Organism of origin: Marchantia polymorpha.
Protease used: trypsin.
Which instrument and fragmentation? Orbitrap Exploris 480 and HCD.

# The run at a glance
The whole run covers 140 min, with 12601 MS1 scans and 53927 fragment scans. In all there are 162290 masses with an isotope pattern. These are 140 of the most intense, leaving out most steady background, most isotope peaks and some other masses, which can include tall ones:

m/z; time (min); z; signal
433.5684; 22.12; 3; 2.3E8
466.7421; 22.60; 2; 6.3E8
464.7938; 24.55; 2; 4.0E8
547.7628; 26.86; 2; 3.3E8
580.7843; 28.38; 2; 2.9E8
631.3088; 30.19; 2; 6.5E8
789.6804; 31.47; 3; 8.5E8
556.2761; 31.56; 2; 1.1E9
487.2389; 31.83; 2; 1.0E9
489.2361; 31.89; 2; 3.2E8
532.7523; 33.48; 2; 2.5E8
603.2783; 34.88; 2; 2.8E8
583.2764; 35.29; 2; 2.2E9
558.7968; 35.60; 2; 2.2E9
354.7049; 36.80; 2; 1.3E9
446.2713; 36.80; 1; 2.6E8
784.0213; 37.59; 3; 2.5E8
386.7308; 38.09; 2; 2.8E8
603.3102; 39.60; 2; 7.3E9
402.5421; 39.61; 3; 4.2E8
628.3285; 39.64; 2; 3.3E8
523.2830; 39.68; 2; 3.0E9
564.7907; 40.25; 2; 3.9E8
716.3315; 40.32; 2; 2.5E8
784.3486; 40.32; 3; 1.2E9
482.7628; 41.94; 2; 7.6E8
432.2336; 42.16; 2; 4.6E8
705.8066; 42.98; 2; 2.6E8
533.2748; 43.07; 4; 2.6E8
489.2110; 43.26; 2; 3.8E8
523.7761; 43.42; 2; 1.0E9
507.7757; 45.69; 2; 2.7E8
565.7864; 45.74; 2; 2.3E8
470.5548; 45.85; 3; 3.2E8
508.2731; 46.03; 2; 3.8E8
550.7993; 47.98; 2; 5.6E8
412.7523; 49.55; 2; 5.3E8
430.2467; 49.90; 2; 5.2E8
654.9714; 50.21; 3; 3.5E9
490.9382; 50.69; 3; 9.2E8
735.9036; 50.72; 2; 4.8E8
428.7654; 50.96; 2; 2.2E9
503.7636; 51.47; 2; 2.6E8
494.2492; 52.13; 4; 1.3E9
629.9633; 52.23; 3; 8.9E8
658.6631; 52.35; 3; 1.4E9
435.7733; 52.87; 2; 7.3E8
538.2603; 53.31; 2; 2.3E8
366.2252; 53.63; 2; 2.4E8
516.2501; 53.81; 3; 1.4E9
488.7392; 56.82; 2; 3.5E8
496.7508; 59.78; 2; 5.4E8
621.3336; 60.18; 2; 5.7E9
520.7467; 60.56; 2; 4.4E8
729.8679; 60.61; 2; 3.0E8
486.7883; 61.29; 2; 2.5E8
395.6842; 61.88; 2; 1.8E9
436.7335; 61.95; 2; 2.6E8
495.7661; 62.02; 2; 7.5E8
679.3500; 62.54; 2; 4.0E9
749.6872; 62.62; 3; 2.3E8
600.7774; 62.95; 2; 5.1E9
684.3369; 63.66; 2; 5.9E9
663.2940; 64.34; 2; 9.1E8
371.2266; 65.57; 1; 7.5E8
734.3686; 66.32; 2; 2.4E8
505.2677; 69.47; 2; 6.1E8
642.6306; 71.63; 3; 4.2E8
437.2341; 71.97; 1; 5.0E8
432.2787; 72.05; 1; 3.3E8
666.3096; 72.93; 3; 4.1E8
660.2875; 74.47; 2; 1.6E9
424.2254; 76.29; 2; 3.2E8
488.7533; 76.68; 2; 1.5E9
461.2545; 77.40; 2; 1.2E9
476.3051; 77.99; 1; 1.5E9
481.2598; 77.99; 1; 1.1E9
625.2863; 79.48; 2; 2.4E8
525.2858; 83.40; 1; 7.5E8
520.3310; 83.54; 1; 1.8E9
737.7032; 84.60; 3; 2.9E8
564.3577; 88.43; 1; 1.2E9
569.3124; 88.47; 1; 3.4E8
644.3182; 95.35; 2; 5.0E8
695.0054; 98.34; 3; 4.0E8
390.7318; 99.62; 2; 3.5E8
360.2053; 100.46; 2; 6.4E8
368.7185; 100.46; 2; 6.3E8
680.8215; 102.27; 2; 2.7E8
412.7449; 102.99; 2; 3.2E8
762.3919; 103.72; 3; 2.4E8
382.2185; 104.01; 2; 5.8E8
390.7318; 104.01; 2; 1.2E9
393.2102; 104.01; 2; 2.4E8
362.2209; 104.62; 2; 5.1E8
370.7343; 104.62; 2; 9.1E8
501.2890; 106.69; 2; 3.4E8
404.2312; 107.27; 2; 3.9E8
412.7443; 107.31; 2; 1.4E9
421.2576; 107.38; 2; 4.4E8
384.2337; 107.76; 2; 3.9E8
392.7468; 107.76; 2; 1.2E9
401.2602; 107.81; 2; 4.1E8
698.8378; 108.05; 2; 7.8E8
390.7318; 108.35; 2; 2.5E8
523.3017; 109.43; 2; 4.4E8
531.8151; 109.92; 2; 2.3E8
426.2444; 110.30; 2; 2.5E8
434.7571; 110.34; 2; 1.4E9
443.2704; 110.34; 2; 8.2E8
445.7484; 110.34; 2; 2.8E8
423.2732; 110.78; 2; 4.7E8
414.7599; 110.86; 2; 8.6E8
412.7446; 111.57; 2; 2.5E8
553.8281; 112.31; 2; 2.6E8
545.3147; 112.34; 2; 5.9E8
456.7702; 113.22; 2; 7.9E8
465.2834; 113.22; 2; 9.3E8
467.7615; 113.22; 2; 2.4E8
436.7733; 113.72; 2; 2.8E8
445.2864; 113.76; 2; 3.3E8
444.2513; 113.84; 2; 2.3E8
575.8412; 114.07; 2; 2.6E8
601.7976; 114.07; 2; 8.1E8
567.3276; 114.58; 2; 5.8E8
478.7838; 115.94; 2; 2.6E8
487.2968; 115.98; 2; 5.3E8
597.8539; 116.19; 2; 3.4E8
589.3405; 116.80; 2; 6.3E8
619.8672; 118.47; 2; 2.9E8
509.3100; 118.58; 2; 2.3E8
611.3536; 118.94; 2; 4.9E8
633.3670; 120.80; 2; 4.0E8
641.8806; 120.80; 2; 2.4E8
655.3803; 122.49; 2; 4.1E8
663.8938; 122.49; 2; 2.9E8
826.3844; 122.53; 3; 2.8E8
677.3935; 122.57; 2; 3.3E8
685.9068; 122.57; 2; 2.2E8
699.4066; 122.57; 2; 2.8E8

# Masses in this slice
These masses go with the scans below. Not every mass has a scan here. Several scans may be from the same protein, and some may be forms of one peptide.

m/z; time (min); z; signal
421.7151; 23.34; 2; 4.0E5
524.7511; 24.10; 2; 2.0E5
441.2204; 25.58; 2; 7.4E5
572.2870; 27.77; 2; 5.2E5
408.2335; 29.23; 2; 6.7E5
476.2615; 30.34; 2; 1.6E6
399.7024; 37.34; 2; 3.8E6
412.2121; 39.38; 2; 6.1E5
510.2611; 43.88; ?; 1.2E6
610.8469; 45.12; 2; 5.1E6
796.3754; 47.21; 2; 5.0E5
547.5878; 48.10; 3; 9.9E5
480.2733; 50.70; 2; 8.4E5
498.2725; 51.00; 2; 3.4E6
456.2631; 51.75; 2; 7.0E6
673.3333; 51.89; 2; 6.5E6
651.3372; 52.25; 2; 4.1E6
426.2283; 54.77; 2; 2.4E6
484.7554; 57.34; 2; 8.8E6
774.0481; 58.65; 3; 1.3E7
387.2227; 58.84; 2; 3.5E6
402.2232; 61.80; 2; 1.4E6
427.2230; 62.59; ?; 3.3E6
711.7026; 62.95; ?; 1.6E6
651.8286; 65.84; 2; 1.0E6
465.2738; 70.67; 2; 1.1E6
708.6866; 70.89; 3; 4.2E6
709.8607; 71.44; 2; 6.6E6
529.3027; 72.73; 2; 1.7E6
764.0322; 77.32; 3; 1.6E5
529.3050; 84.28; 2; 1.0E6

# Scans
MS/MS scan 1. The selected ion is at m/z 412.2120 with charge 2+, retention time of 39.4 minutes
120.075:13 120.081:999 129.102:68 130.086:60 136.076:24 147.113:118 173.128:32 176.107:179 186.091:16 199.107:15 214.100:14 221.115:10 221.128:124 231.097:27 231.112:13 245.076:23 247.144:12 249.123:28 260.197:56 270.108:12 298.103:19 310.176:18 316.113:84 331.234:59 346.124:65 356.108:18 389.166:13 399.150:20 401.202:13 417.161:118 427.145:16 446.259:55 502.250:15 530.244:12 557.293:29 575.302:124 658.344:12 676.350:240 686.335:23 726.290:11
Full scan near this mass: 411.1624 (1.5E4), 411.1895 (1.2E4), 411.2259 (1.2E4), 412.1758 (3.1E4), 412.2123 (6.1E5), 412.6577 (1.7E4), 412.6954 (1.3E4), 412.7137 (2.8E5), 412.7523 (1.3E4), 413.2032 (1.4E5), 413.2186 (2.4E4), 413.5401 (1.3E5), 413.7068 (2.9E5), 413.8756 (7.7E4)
Peak labels: 147.113 [y1], 260.197 [y2], 331.234 [y3], 446.259 [y4], 575.302 [y5], 676.350 [y6], 249.123 [b2], 129.102 [y1-H2O], 130.086 [y1-NH3], 557.293 [y5-H2O], 658.344 [y6-H2O], 231.112 [b2-H2O], 221.128 [a2], 231.097 [int(TE)], 245.076 [int(ED)], 298.103 [int(EDA-H2O)], 316.113 [int(EDA)], 346.124 [int(TED)], 417.161 [int(TEDA)], 120.081 [imm F]
Possible identities:
1) FTEDAIK: near certain
Source protein: Uncharacterized protein (Mp_3g15030, A0AAF6B0Y6)

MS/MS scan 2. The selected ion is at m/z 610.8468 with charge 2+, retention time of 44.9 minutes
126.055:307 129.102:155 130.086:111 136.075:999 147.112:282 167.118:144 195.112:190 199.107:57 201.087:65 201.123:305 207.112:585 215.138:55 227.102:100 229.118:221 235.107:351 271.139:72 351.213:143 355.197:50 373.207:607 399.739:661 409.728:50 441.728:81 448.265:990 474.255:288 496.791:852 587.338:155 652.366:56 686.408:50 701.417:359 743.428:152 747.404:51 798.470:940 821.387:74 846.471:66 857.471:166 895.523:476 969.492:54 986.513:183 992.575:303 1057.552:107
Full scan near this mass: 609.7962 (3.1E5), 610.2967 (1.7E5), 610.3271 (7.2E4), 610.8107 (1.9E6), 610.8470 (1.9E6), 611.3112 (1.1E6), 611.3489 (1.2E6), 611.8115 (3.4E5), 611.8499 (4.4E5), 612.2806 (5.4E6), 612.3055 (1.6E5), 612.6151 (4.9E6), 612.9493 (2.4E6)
Peak labels: 147.112 [y1], 701.417 [y7], 351.213 [y7^2], 798.470 [y8], 399.739 [y8^2], 895.523 [y9], 448.265 [y9^2], 992.575 [y10], 496.791 [y10^2], 229.118 [b2], 129.102 [y1-H2O], 130.086 [y1-NH3], 587.338 [y6-NH3], 201.123 [a2], 167.118 [int(PP-CO)], 195.112 [int(PP)], 199.107 [int(EP-CO)], 227.102 [int(EP)], 355.197 [int(PAVS)]
Possible identities:
1) VEPPPPAVSTVK: very likely
Source protein: Uncharacterized protein (AXG93_441s1190, A0A176W2S6)
Looks chimeric with: YAENGVITPEK (2+, m/z 610.81): 235.107 [b2], 373.207 [y3], 474.255 [y4], 686.408 [y6], 743.428 [y7], 857.471 [y8], 986.513 [y9], 1057.552 [y10]

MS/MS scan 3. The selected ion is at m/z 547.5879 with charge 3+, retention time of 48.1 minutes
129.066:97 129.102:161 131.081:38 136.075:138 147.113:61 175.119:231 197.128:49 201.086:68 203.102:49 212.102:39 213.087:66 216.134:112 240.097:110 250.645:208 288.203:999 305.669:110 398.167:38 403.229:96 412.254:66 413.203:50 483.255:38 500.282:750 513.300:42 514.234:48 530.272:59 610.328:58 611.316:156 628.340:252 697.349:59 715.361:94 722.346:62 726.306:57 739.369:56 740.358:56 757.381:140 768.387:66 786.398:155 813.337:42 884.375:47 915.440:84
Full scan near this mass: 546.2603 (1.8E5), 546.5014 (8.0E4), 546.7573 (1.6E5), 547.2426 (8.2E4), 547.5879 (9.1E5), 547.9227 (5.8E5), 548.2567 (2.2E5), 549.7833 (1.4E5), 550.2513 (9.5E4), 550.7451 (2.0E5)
Peak labels: 175.119 [y1], 288.203 [y2], 403.229 [y3], 500.282 [y4], 250.645 [y4^2], 628.340 [y5], 757.381 [y6], 216.134 [b2], 726.306 [b6], 813.337 [b7], 884.375 [b8], 483.255 [y4-NH3], 610.328 [y5-H2O], 611.316 [y5-NH3], 305.669 [y5-H2O^2], 739.369 [y6-H2O], 740.358 [y6-NH3], 412.254 [b4-H3PO4], 513.300 [b5-H3PO4], 715.361 [b7-H3PO4], 398.167 [b7-H2O^2], 786.398 [b8-H3PO4], 201.086 [int(AE)], 213.087 [int(PD)]
Possible identities:
1) SKT(+79.97)LTDSAEQPDLR: toss-up
2) SKTLT(+79.97)DSAEQPDLR: long shot
3) S(+79.97)KTLTDSAEQPDLR: long shot
4) SKTLTDS(+79.97)AEQPDLR: long shot
Localization is not certain.
Source protein: Uncharacterized protein (AXG93_441s1190, A0A176W2S6)

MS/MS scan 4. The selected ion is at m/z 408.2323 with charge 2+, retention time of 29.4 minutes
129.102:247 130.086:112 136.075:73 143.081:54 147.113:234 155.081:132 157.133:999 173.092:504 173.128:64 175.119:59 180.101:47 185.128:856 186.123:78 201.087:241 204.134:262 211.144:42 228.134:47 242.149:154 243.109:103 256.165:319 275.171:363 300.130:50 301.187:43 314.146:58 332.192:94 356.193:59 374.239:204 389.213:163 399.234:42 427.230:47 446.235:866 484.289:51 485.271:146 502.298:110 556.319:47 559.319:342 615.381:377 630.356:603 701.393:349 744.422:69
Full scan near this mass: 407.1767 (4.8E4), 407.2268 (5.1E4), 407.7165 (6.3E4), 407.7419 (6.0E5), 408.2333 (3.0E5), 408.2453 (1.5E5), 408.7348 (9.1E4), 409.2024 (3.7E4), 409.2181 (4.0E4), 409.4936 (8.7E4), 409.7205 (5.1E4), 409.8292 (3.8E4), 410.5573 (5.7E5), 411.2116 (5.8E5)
Peak labels: 147.113 [y1], 275.171 [y3], 374.239 [y4], 502.298 [y5], 615.381 [y6], 744.422 [y7], 201.087 [b2], 129.102 [y1-H2O], 130.086 [y1-NH3], 485.271 [y5-NH3], 173.092 [a2], 228.134 [int(VGA)], 356.193 [int(QVGA)]
Possible identities:
1) AELQVGAK: very likely
Source protein: Helicase ATP-binding domain-containing protein (AXG93_4316s1000, A0A176VRR5)

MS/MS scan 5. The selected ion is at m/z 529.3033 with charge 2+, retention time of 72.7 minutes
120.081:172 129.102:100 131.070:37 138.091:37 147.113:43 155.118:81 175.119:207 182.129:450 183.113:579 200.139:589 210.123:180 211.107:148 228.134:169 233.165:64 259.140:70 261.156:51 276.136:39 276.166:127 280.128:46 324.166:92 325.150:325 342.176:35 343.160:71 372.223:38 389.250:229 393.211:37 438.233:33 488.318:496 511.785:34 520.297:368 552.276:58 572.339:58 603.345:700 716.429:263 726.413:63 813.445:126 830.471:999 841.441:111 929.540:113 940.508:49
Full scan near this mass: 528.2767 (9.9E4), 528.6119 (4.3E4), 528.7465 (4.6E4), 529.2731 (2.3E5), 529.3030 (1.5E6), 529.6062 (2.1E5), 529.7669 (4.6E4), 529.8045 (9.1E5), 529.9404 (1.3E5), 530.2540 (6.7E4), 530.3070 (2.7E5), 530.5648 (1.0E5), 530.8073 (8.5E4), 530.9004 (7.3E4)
Peak labels: 175.119 [y1], 276.166 [y2], 389.250 [y3], 488.318 [y4], 603.345 [y5], 716.429 [y6], 830.471 [y7], 929.540 [y8], 228.134 [b2], 342.176 [b3], 259.140 [y2-NH3], 372.223 [y3-NH3], 813.445 [y7-NH3], 210.123 [b2-H2O], 211.107 [b2-NH3], 324.166 [b3-H2O], 325.150 [b3-NH3], 438.233 [b4-NH3], 552.276 [b5-H2O], 200.139 [a2], 520.297 [precursor-H2O^2], 343.160 [int(NLD)]
Possible identities:
1) QVNLDVLTR: near certain
Source protein: Uncharacterized protein (AXG93_441s1190, A0A176W2S6)

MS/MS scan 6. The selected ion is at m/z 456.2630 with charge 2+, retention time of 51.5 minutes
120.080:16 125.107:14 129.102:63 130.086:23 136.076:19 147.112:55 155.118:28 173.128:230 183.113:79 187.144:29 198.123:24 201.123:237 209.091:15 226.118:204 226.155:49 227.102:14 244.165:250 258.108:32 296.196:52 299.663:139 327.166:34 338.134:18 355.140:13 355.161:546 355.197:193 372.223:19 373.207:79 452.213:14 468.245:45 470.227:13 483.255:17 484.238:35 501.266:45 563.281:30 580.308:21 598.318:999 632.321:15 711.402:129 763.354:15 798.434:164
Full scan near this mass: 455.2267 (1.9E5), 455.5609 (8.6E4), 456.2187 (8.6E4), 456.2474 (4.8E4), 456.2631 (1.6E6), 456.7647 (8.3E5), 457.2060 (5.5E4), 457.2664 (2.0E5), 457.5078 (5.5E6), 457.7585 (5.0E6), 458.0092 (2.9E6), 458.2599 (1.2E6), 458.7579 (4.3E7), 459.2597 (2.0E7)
Peak labels: 147.112 [y1], 244.165 [y2], 373.207 [y3], 501.266 [y4], 598.318 [y5], 299.663 [y5^2], 711.402 [y6], 798.434 [y7], 201.123 [b2], 129.102 [y1-H2O], 130.086 [y1-NH3], 226.155 [y2-H2O], 355.197 [y3-H2O], 483.255 [y4-H2O], 484.238 [y4-NH3], 580.308 [y5-H2O], 183.113 [b2-H2O], 296.196 [b3-H2O], 173.128 [a2], 198.123 [int(PQ-CO)], 209.091 [int(EP-H2O)], 226.118 [int(PQ)], 227.102 [int(EP)], 258.108 [int(QE)], 355.161 [int(PQE)], 452.213 [int(PQEP)], 468.245 [int(IPQE)]
Possible identities:
1) LSIPQEPK: near certain
Source protein: Uncharacterized protein (AXG93_441s1190, A0A176W2S6)

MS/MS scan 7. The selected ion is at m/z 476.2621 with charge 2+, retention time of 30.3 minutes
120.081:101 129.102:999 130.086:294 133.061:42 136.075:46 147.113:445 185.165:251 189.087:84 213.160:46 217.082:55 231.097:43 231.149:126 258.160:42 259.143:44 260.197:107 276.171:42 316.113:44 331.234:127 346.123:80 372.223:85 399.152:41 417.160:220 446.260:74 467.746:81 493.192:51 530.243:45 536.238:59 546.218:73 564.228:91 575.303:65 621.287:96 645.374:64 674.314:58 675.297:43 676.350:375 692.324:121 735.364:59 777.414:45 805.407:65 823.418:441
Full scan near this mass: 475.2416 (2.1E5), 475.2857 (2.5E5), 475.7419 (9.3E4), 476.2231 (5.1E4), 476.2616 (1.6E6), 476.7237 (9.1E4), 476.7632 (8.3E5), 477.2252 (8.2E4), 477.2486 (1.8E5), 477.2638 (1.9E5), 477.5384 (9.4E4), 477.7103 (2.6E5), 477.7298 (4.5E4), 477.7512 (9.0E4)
Compared with scan 1, the neutral mass is about 128.10 Da heavier. Recurring here: scan 1's y1, y2, y3, y4, y5 and y6.
Peak labels: 147.113 [y1], 260.197 [y2], 331.234 [y3], 446.260 [y4], 575.303 [y5], 676.350 [y6], 823.418 [y7], 276.171 [b2], 621.287 [b5], 692.324 [b6], 805.407 [b7], 129.102 [y1-H2O], 130.086 [y1-NH3], 258.160 [b2-H2O], 259.143 [b2-NH3], 674.314 [b6-H2O], 675.297 [b6-NH3], 777.414 [a7], 467.746 [precursor-NH3^2], 231.097 [int(TE)], 316.113 [int(EDA)], 346.123 [int(TED)], 417.160 [int(TEDA)], 493.192 [int(FTED)], 120.081 [imm F]
Possible identities:
1) KFTEDAIK: near certain
Source protein: Uncharacterized protein (Mp_3g15030, A0AAF6B0Y6)

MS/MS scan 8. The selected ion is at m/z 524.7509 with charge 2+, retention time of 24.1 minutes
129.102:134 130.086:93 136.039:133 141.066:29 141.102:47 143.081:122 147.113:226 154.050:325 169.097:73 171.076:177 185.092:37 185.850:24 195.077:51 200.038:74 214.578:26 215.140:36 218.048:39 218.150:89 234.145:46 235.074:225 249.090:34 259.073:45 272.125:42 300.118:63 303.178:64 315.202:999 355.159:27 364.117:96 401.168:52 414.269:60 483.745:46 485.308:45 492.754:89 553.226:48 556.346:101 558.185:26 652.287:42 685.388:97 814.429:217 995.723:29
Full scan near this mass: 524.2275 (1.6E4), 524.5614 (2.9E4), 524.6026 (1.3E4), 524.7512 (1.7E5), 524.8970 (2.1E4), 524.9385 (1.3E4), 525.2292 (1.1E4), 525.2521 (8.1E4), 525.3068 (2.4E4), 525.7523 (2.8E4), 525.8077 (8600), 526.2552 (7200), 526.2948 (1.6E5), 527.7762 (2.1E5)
Peak labels: 147.113 [y1], 218.150 [y2], 315.202 [y3], 414.269 [y4], 485.308 [y5], 556.346 [y6], 685.388 [y7], 814.429 [y8], 235.074 [b2], 364.117 [b3], 129.102 [y1-H2O], 130.086 [y1-NH3], 171.076 [b2-CH4SO], 300.118 [b3-CH4SO], 492.754 [precursor-CH4SO^2], 141.102 [int(PA-CO)], 143.081 [int(AA)], 169.097 [int(PA)], 272.125 [int(EAA)], 401.168 [int(EEAA)]
Possible identities:
1) SM(+15.99)EEAAVPAK: near certain
Source protein: Uncharacterized protein (AXG93_1278s1010, A0A176WS24)

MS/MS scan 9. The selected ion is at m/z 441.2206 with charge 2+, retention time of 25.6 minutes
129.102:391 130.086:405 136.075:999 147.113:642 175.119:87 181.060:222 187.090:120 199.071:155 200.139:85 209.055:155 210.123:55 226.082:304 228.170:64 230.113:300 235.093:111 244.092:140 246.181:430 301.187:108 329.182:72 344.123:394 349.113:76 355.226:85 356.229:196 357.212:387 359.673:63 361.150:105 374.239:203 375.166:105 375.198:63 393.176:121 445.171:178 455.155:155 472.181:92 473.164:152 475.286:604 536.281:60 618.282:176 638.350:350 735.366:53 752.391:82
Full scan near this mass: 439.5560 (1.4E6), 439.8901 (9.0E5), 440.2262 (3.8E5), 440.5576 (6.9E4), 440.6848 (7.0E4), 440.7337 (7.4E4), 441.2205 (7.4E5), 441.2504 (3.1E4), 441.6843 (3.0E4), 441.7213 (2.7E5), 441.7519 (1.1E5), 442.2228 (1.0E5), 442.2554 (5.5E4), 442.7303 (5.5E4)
Peak labels: 147.113 [y1], 246.181 [y2], 374.239 [y3], 475.286 [y4], 638.350 [y5], 752.391 [y6], 244.092 [b2], 129.102 [y1-H2O], 130.086 [y1-NH3], 228.170 [y2-H2O], 356.229 [y3-H2O], 357.212 [y3-NH3], 735.366 [y6-NH3], 226.082 [b2-H2O], 230.113 [int(TQ)], 329.182 [int(TQV)], 375.166 [int(YTQ-H2O)], 393.176 [int(YTQ)], 136.075 [imm Y]
Possible identities:
1) ENYTQVK: near certain
Source protein: Aldehyde dehydrogenase domain-containing protein (AXG93_3825s1230, A0A176W9A7)

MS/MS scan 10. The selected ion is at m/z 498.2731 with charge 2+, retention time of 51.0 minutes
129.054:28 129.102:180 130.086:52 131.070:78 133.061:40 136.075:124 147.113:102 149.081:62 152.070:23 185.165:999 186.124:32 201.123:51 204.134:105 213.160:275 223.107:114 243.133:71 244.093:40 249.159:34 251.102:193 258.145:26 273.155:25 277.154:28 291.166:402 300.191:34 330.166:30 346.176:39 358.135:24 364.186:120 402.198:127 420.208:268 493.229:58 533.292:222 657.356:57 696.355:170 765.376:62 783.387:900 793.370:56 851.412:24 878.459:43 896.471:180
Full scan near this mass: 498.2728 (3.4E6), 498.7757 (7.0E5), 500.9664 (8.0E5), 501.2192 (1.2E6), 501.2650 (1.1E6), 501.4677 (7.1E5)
Peak labels: 147.113 [y1], 204.134 [y2], 291.166 [y3], 420.208 [y4], 533.292 [y5], 696.355 [y6], 783.387 [y7], 896.471 [y8], 213.160 [b2], 300.191 [b3], 129.102 [y1-H2O], 130.086 [y1-NH3], 186.124 [y2-H2O], 273.155 [y3-H2O], 402.198 [y4-H2O], 258.145 [y5-H2O^2], 765.376 [y7-H2O], 878.459 [y8-H2O], 185.165 [a2], 201.123 [int(LS)], 223.107 [int(SY-CO)], 243.133 [int(IE)], 249.159 [int(YI-CO)], 251.102 [int(SY)], 277.154 [int(YI)], 330.166 [int(IES)], 346.176 [int(LSY-H2O)], 364.186 [int(LSY)], 493.229 [int(SYIE)], 136.075 [imm Y]
Possible identities:
1) VLSYIESGK: near certain
Source protein: Aldehyde dehydrogenase domain-containing protein (AXG93_3825s1230, A0A176W9A7)

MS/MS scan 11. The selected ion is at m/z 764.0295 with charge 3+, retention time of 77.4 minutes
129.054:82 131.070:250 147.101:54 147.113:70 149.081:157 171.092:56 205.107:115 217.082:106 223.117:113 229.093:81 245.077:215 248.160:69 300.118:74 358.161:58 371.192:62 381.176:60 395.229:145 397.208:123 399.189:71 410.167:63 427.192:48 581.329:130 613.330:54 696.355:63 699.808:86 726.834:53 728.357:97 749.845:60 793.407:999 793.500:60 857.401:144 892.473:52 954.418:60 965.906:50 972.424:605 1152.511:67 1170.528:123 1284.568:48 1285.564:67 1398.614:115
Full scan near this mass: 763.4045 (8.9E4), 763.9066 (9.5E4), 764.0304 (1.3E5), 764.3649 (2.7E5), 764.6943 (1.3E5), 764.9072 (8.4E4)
Peak labels: 147.113 [y1], 248.160 [y2], 395.229 [y3], 581.329 [y5], 696.355 [y6], 793.407 [y7], 397.208 [y7^2], 892.473 [y8], 245.077 [b2], 358.161 [b3], 613.330 [b5], 857.401 [b7], 972.424 [b8], 1170.528 [b10], 1284.568 [b11], 1398.614 [b12], 699.808 [b12^2], 954.418 [b8-H2O], 1152.511 [b10-H2O], 217.082 [a2], 229.093 [int(NN)], 300.118 [int(PDS)], 399.189 [int(VPDS)], 427.192 [int(PTNN)], 1285.564 [b11+i]
Possible identities:
1) DEIVREDDPTNNVPDSVFTK: near certain
Source protein: phenylalanine--tRNA ligase (AXG93_4102s1080, A0A176VW54)

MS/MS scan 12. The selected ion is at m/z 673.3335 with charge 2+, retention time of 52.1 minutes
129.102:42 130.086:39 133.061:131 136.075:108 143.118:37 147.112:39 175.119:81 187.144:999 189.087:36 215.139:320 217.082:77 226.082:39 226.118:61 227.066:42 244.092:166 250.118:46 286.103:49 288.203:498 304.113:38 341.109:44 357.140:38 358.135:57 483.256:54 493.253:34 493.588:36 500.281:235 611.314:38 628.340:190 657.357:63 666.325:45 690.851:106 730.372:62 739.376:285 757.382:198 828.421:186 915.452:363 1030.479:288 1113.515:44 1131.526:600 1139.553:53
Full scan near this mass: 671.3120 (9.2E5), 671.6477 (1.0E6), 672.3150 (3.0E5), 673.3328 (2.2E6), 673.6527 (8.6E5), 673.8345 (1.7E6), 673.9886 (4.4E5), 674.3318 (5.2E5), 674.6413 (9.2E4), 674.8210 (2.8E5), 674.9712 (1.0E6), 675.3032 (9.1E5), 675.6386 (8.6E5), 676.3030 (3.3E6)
Peak labels: 175.119 [y1], 288.203 [y2], 500.281 [y4], 628.340 [y5], 757.382 [y6], 828.421 [y7], 915.452 [y8], 1030.479 [y9], 1131.526 [y10], 215.139 [b2], 483.256 [y4-NH3], 611.314 [y5-NH3], 739.376 [y6-H2O], 1113.515 [y10-H2O], 187.144 [a2], 189.087 [int(TD-CO)], 217.082 [int(TD)], 226.118 [int(QP)], 286.103 [int(TDS-H2O)], 304.113 [int(TDS)]
Possible identities:
1) TLTDSAEQPDLR: near certain
Source protein: Uncharacterized protein (AXG93_441s1190, A0A176W2S6)

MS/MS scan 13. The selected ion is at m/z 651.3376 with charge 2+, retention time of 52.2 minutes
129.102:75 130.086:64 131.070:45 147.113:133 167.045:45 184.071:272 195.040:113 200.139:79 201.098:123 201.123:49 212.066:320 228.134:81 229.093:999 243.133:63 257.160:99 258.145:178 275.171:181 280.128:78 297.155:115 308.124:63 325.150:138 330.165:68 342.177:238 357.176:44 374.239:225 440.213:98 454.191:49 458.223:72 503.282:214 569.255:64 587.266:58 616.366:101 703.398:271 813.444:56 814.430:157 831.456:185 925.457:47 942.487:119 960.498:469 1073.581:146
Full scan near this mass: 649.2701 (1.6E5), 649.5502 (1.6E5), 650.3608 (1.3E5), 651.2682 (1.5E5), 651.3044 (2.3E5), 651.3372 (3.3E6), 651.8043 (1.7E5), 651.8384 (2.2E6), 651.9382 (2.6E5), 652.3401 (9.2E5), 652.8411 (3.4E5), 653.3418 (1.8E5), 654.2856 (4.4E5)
Peak labels: 147.113 [y1], 275.171 [y2], 374.239 [y3], 503.282 [y4], 616.366 [y5], 703.398 [y6], 831.456 [y7], 960.498 [y8], 1073.581 [y9], 229.093 [b2], 342.177 [b3], 129.102 [y1-H2O], 130.086 [y1-NH3], 257.160 [y2-H2O], 258.145 [y2-NH3], 813.444 [y7-H2O], 814.430 [y7-NH3], 942.487 [y8-H2O], 212.066 [b2-NH3], 325.150 [b3-NH3], 454.191 [b4-NH3], 201.098 [a2], 200.139 [int(NI-CO)], 201.123 [int(SI)], 228.134 [int(NI)], 243.133 [int(IE)], 330.165 [int(SIE)], 357.176 [int(NIE)], 458.223 [int(IEQS)]
Possible identities:
1) NNIEQSIEVQK: near certain
Source protein: Uncharacterized protein (AXG93_441s1190, A0A176W2S6)

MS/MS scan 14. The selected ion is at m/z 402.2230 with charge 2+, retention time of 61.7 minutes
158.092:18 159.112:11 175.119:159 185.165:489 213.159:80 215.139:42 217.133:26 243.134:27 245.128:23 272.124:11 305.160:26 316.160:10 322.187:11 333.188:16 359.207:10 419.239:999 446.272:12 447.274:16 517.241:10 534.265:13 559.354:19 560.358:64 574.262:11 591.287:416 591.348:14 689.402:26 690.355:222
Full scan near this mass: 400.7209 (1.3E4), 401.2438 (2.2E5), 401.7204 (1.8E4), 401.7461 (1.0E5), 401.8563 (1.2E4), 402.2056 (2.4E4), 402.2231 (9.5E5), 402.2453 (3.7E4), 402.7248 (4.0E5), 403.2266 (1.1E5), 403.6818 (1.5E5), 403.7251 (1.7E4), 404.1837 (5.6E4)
Peak labels: 175.119 [y1], 322.187 [y2], 419.239 [y3], 534.265 [y4], 591.287 [y5], 690.355 [y6], 213.159 [b2], 158.092 [y1-NH3], 305.160 [y2-NH3], 517.241 [y4-NH3], 574.262 [y5-NH3], 185.165 [a2], 217.133 [int(PF-CO)], 245.128 [int(PF)], 272.124 [int(VGD)]
Possible identities:
1) IVGDPFR: near certain
Source protein: Aldehyde dehydrogenase domain-containing protein (AXG93_3825s1230, A0A176W9A7)

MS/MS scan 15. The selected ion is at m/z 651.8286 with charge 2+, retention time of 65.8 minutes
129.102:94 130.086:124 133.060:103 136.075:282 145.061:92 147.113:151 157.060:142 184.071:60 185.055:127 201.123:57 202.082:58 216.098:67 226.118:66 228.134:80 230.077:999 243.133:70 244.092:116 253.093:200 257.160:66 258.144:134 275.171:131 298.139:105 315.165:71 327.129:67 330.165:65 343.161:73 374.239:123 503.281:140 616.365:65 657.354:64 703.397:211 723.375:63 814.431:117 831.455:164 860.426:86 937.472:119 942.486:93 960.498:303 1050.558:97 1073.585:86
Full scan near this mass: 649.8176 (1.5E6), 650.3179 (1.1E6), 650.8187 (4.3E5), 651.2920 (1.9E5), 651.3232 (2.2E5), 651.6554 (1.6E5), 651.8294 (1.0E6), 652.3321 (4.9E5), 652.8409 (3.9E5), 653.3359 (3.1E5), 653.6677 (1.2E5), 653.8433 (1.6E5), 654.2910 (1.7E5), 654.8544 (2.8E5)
Relative to scan 13, this peptide measures about 0.98 Da heavier. Shared peaks include scan 13's y2, y3, y4, y5, y6, y7, y8 and y9. Moved by the same mass: scan 13's b2 to 230.077, b3 to 343.161.
Peak labels: 147.113 [y1], 275.171 [y2], 374.239 [y3], 503.281 [y4], 616.365 [y5], 703.397 [y6], 831.455 [y7], 960.498 [y8], 1073.585 [y9], 230.077 [b2], 343.161 [b3], 129.102 [y1-H2O], 130.086 [y1-NH3], 257.160 [y2-H2O], 258.144 [y2-NH3], 814.431 [y7-NH3], 942.486 [y8-H2O], 202.082 [a2], 315.165 [a3], 201.123 [int(SI)], 216.098 [int(QS)], 228.134 [int(NI)], 243.133 [int(IE)], 330.165 [int(SIE)]
Possible identities:
1) N(+0.98)NIEQSIEVQK: toss-up
2) NN(+0.98)IEQSIEVQK: toss-up
Localization is not certain.
Source protein: Uncharacterized protein (AXG93_441s1190, A0A176W2S6)

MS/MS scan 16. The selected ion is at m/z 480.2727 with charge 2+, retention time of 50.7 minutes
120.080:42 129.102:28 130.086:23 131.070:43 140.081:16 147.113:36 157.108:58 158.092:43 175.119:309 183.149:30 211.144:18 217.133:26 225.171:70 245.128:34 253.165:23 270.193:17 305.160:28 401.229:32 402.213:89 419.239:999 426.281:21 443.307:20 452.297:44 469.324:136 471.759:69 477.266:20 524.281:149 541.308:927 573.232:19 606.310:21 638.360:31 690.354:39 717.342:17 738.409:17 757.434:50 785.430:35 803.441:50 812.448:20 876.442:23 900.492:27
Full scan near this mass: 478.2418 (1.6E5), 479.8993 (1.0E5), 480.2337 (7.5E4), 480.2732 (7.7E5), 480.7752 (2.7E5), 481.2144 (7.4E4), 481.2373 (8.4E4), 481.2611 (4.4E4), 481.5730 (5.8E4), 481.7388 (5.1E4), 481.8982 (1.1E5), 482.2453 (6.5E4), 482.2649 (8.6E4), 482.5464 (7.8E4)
Against scan 14, this peptide measures about 156.10 Da heavier. Recurring here: that scan's y1, y3 and y6.
Peak labels: 175.119 [y1], 419.239 [y3], 690.354 [y6], 803.441 [y7], 270.193 [b2], 426.281 [b4], 541.308 [b5], 638.360 [b6], 785.430 [b7], 157.108 [y1-H2O], 158.092 [y1-NH3], 305.160 [y2-NH3], 401.229 [y3-H2O], 402.213 [y3-NH3], 253.165 [b2-NH3], 524.281 [b5-NH3], 757.434 [a7], 471.759 [precursor-NH3^2], 217.133 [int(PF-CO)], 245.128 [int(PF)], 120.080 [imm F]
Possible identities:
1) RIVGDPFR: near certain
Source protein: Aldehyde dehydrogenase domain-containing protein (AXG93_3825s1230, A0A176W9A7)

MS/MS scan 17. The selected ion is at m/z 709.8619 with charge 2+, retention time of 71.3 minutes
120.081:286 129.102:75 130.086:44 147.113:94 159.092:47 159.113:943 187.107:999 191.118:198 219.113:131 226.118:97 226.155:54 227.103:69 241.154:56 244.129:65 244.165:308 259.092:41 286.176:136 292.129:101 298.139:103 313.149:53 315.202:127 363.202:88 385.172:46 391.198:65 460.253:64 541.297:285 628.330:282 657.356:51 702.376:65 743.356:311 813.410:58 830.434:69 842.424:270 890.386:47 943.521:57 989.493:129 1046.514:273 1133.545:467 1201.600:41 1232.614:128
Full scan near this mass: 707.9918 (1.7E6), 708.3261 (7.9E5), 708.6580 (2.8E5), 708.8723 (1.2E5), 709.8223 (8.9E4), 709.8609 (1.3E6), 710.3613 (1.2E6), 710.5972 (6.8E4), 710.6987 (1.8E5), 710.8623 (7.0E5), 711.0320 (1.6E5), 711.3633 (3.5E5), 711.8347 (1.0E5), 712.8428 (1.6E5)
Peak labels: 147.113 [y1], 244.165 [y2], 315.202 [y3], 541.297 [y5], 628.330 [y6], 743.356 [y7], 842.424 [y8], 989.493 [y9], 1046.514 [y10], 1133.545 [y11], 1232.614 [y12], 187.107 [b2], 286.176 [b3], 129.102 [y1-H2O], 130.086 [y1-NH3], 226.155 [y2-H2O], 159.113 [a2], 226.118 [int(VSG-H2O)], 227.103 [int(PE)], 244.129 [int(VSG)], 292.129 [int(SGF)], 298.139 [int(PEA)], 385.172 [int(SPEA)], 391.198 [int(VSGF)], 120.081 [imm F]
Possible identities:
1) SVVSGFVDSPEAPK: near certain
Source protein: Uncharacterized protein (AXG93_441s1190, A0A176W2S6)

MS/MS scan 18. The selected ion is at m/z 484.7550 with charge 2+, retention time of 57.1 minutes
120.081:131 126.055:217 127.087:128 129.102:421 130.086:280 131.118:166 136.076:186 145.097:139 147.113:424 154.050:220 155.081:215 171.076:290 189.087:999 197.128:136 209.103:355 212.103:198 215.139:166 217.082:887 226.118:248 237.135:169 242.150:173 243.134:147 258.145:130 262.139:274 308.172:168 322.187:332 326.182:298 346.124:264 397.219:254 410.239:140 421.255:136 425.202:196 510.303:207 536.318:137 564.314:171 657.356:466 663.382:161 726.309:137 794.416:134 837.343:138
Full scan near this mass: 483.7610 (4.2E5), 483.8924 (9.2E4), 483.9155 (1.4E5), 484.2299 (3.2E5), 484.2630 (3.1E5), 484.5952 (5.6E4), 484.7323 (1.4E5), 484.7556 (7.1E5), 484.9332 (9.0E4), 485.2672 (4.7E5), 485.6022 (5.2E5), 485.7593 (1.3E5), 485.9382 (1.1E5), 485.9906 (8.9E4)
Peak labels: 326.182 [y3], 397.219 [y4], 510.303 [y5], 217.082 [b2], 346.124 [b3], 308.172 [y3-H2O], 189.087 [a2], 322.187 [int(IAH)], 421.255 [int(IAHV)]
Possible identities:
1) SEELIAHVA: near certain
Source protein: Aldehyde dehydrogenase domain-containing protein (AXG93_3825s1230, A0A176W9A7)

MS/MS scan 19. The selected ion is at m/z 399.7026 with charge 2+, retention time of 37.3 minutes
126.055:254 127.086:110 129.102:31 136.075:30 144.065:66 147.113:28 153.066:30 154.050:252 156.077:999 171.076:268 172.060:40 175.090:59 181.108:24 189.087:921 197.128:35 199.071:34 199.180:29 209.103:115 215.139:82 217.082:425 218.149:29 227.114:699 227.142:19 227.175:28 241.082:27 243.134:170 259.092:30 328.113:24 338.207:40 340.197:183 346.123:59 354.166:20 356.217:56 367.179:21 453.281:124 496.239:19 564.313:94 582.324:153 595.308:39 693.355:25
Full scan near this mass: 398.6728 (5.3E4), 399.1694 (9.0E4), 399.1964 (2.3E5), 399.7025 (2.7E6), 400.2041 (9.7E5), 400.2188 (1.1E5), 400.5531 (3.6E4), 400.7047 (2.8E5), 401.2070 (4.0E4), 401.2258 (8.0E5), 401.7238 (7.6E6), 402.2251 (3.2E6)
Relative to scan 18, this peptide measures about 170.10 Da lighter. Recurring here: scan 18's b2 and b3. Shifted by that mass: scan 18's y3 to 156.077 (y1 here), y4 to 227.114 (y2 here), y5 to 340.197 (y3 here).
Peak labels: 156.077 [y1], 227.114 [y2], 340.197 [y3], 453.281 [y4], 227.142 [y4^2], 582.324 [y5], 217.082 [b2], 346.123 [b3], 209.103 [y2-H2O], 564.313 [y5-H2O], 693.355 [y6-H2O], 199.071 [b2-H2O], 328.113 [b3-H2O], 189.087 [a2], 199.180 [int(LI-CO)], 215.139 [int(EL-CO)], 227.175 [int(LI)], 241.082 [int(EE-H2O)], 243.134 [int(EL)], 259.092 [int(EE)], 338.207 [int(ELI-H2O)], 356.217 [int(ELI)]
Possible identities:
1) SEELIAH: near certain
Source protein: Aldehyde dehydrogenase domain-containing protein (AXG93_3825s1230, A0A176W9A7)

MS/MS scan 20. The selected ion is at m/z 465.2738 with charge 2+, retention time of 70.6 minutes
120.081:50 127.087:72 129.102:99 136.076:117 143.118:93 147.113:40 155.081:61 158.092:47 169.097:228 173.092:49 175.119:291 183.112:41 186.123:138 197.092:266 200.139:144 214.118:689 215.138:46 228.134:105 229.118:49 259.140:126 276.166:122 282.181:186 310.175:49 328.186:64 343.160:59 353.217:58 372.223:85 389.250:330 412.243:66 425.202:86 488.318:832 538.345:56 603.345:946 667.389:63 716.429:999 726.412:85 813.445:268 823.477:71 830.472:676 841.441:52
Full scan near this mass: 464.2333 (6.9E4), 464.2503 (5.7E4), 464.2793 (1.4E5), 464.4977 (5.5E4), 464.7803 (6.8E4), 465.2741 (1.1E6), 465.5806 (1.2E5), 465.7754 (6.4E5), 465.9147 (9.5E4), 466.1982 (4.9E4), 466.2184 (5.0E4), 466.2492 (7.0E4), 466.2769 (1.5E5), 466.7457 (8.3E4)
Relative to scan 5, this peptide measures about 128.06 Da lighter. Shared peaks include scan 5's y1, y2, y3, y4, y5, y6 and y7. Shifted by that mass: scan 5's b3 to 214.118 (b2 here).
Peak labels: 175.119 [y1], 276.166 [y2], 389.250 [y3], 488.318 [y4], 603.345 [y5], 716.429 [y6], 830.472 [y7], 214.118 [b2], 158.092 [y1-NH3], 259.140 [y2-NH3], 372.223 [y3-NH3], 813.445 [y7-NH3], 197.092 [b2-NH3], 310.175 [b3-NH3], 425.202 [b4-NH3], 186.123 [a2], 200.139 [int(NL-CO)], 215.138 [int(LT)], 228.134 [int(NL)], 229.118 [int(LD)], 328.186 [int(LDV)], 343.160 [int(NLD)]
Possible identities:
1) VNLDVLTR: near certain
Source protein: Uncharacterized protein (AXG93_441s1190, A0A176W2S6)

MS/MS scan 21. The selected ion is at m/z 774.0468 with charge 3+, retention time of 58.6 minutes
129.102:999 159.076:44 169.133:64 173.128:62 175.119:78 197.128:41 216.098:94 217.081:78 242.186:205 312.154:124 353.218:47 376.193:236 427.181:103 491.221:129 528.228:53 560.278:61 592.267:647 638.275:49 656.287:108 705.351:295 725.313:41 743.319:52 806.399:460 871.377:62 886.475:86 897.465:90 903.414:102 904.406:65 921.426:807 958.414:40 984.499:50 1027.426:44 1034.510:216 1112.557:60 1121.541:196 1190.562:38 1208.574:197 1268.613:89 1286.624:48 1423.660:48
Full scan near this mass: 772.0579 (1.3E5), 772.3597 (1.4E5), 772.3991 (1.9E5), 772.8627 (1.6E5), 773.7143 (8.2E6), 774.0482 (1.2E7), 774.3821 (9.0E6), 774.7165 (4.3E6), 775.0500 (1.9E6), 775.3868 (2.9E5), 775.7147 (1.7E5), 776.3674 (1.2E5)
Peak labels: 175.119 [y1], 376.193 [y3], 491.221 [y4], 592.267 [y5], 705.351 [y6], 806.399 [y7], 921.426 [y8], 1034.510 [y9], 1121.541 [y10], 1208.574 [y11], 1423.660 [y13], 242.186 [b2], 897.465 [b8], 984.499 [b9], 1112.557 [b10], 1286.624 [b12], 903.414 [y8-H2O], 904.406 [y8-NH3], 1190.562 [y11-H2O], 1268.613 [b12-H2O], 169.133 [int(PV-CO)], 197.128 [int(PV)], 216.098 [int(QS)], 217.081 [int(DT)], 312.154 [int(PVD)], 427.181 [int(PVDD)], 528.228 [int(PVDDT)], 656.287 [int(PVDDTQ)]
Possible identities:
1) LKPVDDTQSQSSIDTITDNSR: near certain
Source protein: Uncharacterized protein (AXG93_441s1190, A0A176W2S6)

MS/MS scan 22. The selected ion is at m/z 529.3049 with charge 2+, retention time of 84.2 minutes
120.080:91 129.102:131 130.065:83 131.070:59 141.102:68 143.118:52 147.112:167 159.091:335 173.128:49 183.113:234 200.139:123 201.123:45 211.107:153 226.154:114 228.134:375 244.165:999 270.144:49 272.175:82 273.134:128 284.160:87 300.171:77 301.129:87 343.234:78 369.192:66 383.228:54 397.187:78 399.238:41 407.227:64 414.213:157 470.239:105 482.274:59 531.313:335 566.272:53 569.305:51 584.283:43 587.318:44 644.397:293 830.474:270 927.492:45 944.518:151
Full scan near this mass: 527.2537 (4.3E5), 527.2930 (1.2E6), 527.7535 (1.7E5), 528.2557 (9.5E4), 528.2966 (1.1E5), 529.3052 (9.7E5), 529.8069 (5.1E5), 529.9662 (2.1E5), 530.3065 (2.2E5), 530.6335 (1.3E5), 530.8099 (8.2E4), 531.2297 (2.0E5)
Peak labels: 147.112 [y1], 244.165 [y2], 343.234 [y3], 531.313 [y5], 644.397 [y6], 830.474 [y7], 944.518 [y8], 228.134 [b2], 414.213 [b3], 129.102 [y1-H2O], 226.154 [y2-H2O], 407.227 [y7-NH3^2], 927.492 [y8-NH3], 211.107 [b2-NH3], 397.187 [b3-NH3], 200.139 [a2], 173.128 [int(LS-CO)], 183.113 [int(LS-H2O)], 201.123 [int(LS)], 272.175 [int(WL-CO)], 273.134 [int(NW-CO)], 300.171 [int(WL)], 301.129 [int(NW)], 159.091 [imm W]
Possible identities:
1) INWLSTVPK: near certain
Source protein: Uncharacterized protein (AXG93_441s1190, A0A176W2S6)

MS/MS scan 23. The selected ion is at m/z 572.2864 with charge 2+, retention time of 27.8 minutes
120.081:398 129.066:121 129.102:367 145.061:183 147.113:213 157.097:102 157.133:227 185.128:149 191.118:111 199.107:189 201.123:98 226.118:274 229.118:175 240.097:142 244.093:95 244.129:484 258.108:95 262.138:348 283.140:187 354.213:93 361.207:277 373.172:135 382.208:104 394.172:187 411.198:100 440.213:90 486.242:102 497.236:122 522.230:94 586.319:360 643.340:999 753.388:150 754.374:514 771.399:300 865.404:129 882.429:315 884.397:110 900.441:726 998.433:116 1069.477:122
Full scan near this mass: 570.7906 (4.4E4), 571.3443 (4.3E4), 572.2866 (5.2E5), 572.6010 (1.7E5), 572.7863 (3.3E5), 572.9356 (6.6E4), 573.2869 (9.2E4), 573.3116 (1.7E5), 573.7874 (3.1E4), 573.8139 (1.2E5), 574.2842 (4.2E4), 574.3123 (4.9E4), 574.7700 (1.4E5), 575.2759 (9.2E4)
Peak labels: 147.113 [y1], 262.138 [y2], 361.207 [y3], 586.319 [y5], 643.340 [y6], 771.399 [y7], 900.441 [y8], 145.061 [b2], 244.129 [b3], 373.172 [b4], 882.429 [b9], 129.102 [y1-H2O], 753.388 [y7-H2O], 754.374 [y7-NH3], 226.118 [b3-H2O], 865.404 [b9-NH3], 157.097 [int(GV)], 201.123 [int(VE-CO)], 229.118 [int(VE)], 240.097 [int(EQ-H2O)], 258.108 [int(EQ)], 283.140 [int(QGP)], 382.208 [int(GPQV)], 411.198 [int(QGPQ)], 440.213 [int(PQVD)]
Possible identities:
1) SGVEQGPQVDK: near certain
Source protein: Aldehyde dehydrogenase domain-containing protein (AXG93_3825s1230, A0A176W9A7)

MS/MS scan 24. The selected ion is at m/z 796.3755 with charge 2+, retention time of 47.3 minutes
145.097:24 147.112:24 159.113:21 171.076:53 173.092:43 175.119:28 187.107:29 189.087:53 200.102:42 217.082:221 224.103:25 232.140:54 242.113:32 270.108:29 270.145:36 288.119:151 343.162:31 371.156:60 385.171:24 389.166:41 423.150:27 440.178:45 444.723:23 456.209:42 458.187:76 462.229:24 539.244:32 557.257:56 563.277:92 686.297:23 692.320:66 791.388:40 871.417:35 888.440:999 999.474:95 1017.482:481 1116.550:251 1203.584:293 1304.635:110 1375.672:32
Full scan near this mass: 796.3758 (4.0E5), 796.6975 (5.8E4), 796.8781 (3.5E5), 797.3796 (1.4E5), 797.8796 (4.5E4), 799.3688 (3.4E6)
Peak labels: 175.119 [y1], 232.140 [y2], 462.229 [y4], 563.277 [y5], 692.320 [y6], 791.388 [y7], 888.440 [y8], 444.723 [y8^2], 1017.482 [y9], 1116.550 [y10], 1203.584 [y11], 1304.635 [y12], 1375.672 [y13], 217.082 [b2], 288.119 [b3], 389.166 [b4], 871.417 [y8-NH3], 999.474 [y9-H2O], 270.108 [b3-H2O], 371.156 [b4-H2O], 458.187 [b5-H2O], 557.257 [b6-H2O], 686.297 [b7-H2O], 189.087 [a2], 145.097 [int(AT-CO)], 159.113 [int(SV-CO)], 173.092 [int(AT)], 187.107 [int(SV)]
Possible identities:
1) TDATSVEPVETTEGR: near certain
Source protein: Starch synthase, chloroplastic/amyloplastic (Mp_1g23570, A0AAF6ATI1)

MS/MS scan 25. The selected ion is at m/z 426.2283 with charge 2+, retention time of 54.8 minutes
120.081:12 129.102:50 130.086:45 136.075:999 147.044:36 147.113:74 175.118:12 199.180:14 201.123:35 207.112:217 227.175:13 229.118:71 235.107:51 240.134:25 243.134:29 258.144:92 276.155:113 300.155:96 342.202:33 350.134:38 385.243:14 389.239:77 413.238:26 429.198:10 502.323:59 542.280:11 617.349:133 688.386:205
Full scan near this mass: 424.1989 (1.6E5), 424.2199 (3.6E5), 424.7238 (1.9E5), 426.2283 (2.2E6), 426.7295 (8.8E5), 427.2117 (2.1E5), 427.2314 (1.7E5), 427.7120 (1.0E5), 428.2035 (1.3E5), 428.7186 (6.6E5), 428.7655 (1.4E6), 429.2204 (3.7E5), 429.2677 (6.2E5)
Peak labels: 147.113 [y1], 276.155 [y2], 389.239 [y3], 502.323 [y4], 617.349 [y5], 688.386 [y6], 235.107 [b2], 350.134 [b3], 129.102 [y1-H2O], 130.086 [y1-NH3], 258.144 [y2-H2O], 207.112 [a2], 199.180 [int(LL-CO)], 201.123 [int(DL-CO)], 227.175 [int(LL)], 229.118 [int(DL)], 243.134 [int(LE)], 300.155 [int(ADL)], 342.202 [int(DLL)], 413.238 [int(ADLL)], 136.075 [imm Y]
Possible identities:
1) YADLLEK: near certain
Source protein: Aldehyde dehydrogenase domain-containing protein (AXG93_3825s1230, A0A176W9A7)

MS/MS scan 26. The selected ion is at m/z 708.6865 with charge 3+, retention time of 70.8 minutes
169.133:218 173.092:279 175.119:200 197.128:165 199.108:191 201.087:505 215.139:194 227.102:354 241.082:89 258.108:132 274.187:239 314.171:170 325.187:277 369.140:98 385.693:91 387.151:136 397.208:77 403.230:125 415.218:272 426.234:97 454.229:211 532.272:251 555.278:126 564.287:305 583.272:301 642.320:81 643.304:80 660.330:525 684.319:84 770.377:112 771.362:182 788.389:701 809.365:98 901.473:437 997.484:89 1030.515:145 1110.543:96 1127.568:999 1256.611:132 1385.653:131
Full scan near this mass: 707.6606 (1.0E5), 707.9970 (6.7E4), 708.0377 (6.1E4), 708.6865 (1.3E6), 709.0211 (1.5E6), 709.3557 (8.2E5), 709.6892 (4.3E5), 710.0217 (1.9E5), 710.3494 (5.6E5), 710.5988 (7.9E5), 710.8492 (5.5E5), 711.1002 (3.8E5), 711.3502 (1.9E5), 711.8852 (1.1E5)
Peak labels: 175.119 [y1], 274.187 [y2], 403.230 [y3], 532.272 [y4], 660.330 [y5], 788.389 [y6], 901.473 [y7], 1030.515 [y8], 1127.568 [y9], 564.287 [y9^2], 1256.611 [y10], 1385.653 [y11], 201.087 [b2], 314.171 [b3], 415.218 [b4], 997.484 [b9], 642.320 [y5-H2O], 643.304 [y5-NH3], 770.377 [y6-H2O], 771.362 [y6-NH3], 385.693 [y6-H2O^2], 1110.543 [y9-NH3], 555.278 [y9-H2O^2], 684.319 [y11-H2O^2], 397.208 [b4-H2O], 173.092 [a2], 169.133 [int(PV-CO)], 197.128 [int(PV)], 199.108 [int(TP)], 215.139 [int(IT)], 227.102 [int(EP)], 258.108 [int(QE)], 325.187 [int(PVQ)], 369.140 [int(QEE-H2O)], 387.151 [int(QEE)], 426.234 [int(TPVQ)], 454.229 [int(PVQE)], 583.272 [int(PVQEE)]
Possible identities:
1) AEITPVQEEPEIQQEEVR: near certain
Source protein: Uncharacterized protein (AXG93_441s1190, A0A176W2S6)

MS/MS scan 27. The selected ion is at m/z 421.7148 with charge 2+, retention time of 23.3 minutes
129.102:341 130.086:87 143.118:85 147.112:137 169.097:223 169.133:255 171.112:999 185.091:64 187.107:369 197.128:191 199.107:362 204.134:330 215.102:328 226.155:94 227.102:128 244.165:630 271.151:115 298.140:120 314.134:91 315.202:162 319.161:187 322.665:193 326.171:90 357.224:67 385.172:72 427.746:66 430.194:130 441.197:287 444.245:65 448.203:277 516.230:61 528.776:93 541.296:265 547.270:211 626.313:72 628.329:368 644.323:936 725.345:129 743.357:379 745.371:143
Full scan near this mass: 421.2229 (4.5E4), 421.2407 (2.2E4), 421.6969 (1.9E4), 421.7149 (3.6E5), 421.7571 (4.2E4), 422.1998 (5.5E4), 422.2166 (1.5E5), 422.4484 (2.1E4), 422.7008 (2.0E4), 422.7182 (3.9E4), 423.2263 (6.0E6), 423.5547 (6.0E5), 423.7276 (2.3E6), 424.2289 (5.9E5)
Relative to scan 17, this peptide measures about 576.29 Da lighter. The peaks in common include that scan's y1, y2, y3, y5, y6 and y7.
Peak labels: 147.112 [y1], 244.165 [y2], 315.202 [y3], 444.245 [y4], 541.296 [y5], 271.151 [y5^2], 628.329 [y6], 743.357 [y7], 215.102 [b2], 129.102 [y1-H2O], 130.086 [y1-NH3], 226.155 [y2-H2O], 725.345 [y7-H2O], 187.107 [a2], 298.140 [int(PEA)], 314.134 [int(SPE)], 385.172 [int(SPEA)]
Possible identities:
1) VDSPEAPK: near certain
Source protein: Uncharacterized protein (AXG93_441s1190, A0A176W2S6)

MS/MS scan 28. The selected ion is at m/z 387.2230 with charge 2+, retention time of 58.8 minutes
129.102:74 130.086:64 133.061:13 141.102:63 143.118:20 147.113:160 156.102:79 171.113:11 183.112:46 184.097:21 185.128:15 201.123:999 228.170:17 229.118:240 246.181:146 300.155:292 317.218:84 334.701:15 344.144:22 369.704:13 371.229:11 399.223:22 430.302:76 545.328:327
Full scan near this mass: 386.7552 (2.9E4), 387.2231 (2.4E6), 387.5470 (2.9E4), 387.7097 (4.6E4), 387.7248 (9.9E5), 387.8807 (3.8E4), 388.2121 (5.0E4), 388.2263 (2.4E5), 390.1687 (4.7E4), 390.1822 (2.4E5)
Peak labels: 147.113 [y1], 246.181 [y2], 317.218 [y3], 430.302 [y4], 545.328 [y5], 229.118 [b2], 344.144 [b3], 129.102 [y1-H2O], 130.086 [y1-NH3], 228.170 [y2-H2O], 201.123 [a2], 143.118 [int(AV-CO)], 171.113 [int(AV)], 185.128 [int(LA)], 300.155 [int(DLA)], 399.223 [int(DLAV)]
Possible identities:
1) DIDLAVK: near certain
Source protein: Aldehyde dehydrogenase domain-containing protein (AXG93_3825s1230, A0A176W9A7)

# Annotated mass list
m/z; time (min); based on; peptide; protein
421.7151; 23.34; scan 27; VDSPEAPK; Uncharacterized protein (A0A176W2S6)
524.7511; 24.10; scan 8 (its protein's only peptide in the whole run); SM(+15.99)EEAAVPAK; Uncharacterized protein (A0A176WS24) (rests on one peptide)
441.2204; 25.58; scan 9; ENYTQVK; Aldehyde dehydrogenase domain-containing protein (A0A176W9A7)
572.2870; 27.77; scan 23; SGVEQGPQVDK; Aldehyde dehydrogenase domain-containing protein (A0A176W9A7)
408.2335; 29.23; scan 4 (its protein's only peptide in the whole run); AELQVGAK; Helicase ATP-binding domain-containing protein (A0A176VRR5) (rests on one peptide)
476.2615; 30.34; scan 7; KFTEDAIK; Uncharacterized protein (A0AAF6B0Y6)
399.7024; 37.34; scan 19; SEELIAH; Aldehyde dehydrogenase domain-containing protein (A0A176W9A7)
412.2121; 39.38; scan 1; FTEDAIK; Uncharacterized protein (A0AAF6B0Y6)
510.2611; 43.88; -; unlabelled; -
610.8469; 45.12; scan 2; VEPPPPAVSTVK; Uncharacterized protein (A0A176W2S6)
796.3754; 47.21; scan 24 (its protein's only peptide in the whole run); TDATSVEPVETTEGR; Starch synthase, chloroplastic/amyloplastic (A0AAF6ATI1) (rests on one peptide)
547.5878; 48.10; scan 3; SKT(+79.97)LTDSAEQPDLR (site uncertain); Uncharacterized protein (A0A176W2S6)
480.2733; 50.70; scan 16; RIVGDPFR; Aldehyde dehydrogenase domain-containing protein (A0A176W9A7)
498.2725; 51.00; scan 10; VLSYIESGK; Aldehyde dehydrogenase domain-containing protein (A0A176W9A7)
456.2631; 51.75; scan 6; LSIPQEPK; Uncharacterized protein (A0A176W2S6)
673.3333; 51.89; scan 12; TLTDSAEQPDLR; Uncharacterized protein (A0A176W2S6)
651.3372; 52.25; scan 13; NNIEQSIEVQK; Uncharacterized protein (A0A176W2S6)
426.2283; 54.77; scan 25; YADLLEK; Aldehyde dehydrogenase domain-containing protein (A0A176W9A7)
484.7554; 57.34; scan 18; SEELIAHVA; Aldehyde dehydrogenase domain-containing protein (A0A176W9A7)
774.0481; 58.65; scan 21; LKPVDDTQSQSSIDTITDNSR; Uncharacterized protein (A0A176W2S6)
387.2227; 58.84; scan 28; DIDLAVK; Aldehyde dehydrogenase domain-containing protein (A0A176W9A7)
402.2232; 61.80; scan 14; IVGDPFR; Aldehyde dehydrogenase domain-containing protein (A0A176W9A7)
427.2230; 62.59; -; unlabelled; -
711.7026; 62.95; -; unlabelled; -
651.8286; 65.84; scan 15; N(+0.98)NIEQSIEVQK (site uncertain); Uncharacterized protein (A0A176W2S6)
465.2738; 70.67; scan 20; VNLDVLTR; Uncharacterized protein (A0A176W2S6)
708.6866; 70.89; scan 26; AEITPVQEEPEIQQEEVR; Uncharacterized protein (A0A176W2S6)
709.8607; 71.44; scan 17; SVVSGFVDSPEAPK; Uncharacterized protein (A0A176W2S6)
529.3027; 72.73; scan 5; QVNLDVLTR; Uncharacterized protein (A0A176W2S6)
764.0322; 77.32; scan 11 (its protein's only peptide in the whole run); DEIVREDDPTNNVPDSVFTK; phenylalanine--tRNA ligase (A0A176VW54) (rests on one peptide)
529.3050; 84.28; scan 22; INWLSTVPK; Uncharacterized protein (A0A176W2S6)

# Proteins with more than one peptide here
- Scans 1 and 7: 2 peptides of Uncharacterized protein (Mp_3g15030, A0AAF6B0Y6). These scans cover residues 780-787 of its 1155 residues.
- Scans 2, 3, 5, 6, 12, 13, 15, 17, 20, 21, 22, 26 and 27: 12 peptides of Uncharacterized protein (AXG93_441s1190, A0A176W2S6). These scans cover residues 689-709, 1116-1135, 1142-1159, 1167-1203, 1211-1219 and 1536-1546 of its 1893 residues.
- Scans 9, 10, 14, 16, 18, 19, 23, 25 and 28: 9 peptides of Aldehyde dehydrogenase domain-containing protein (AXG93_3825s1230, A0A176W9A7). These scans cover residues 98-106, 112-118, 144-150, 382-400, 406-414 and 536-542 of its 554 residues.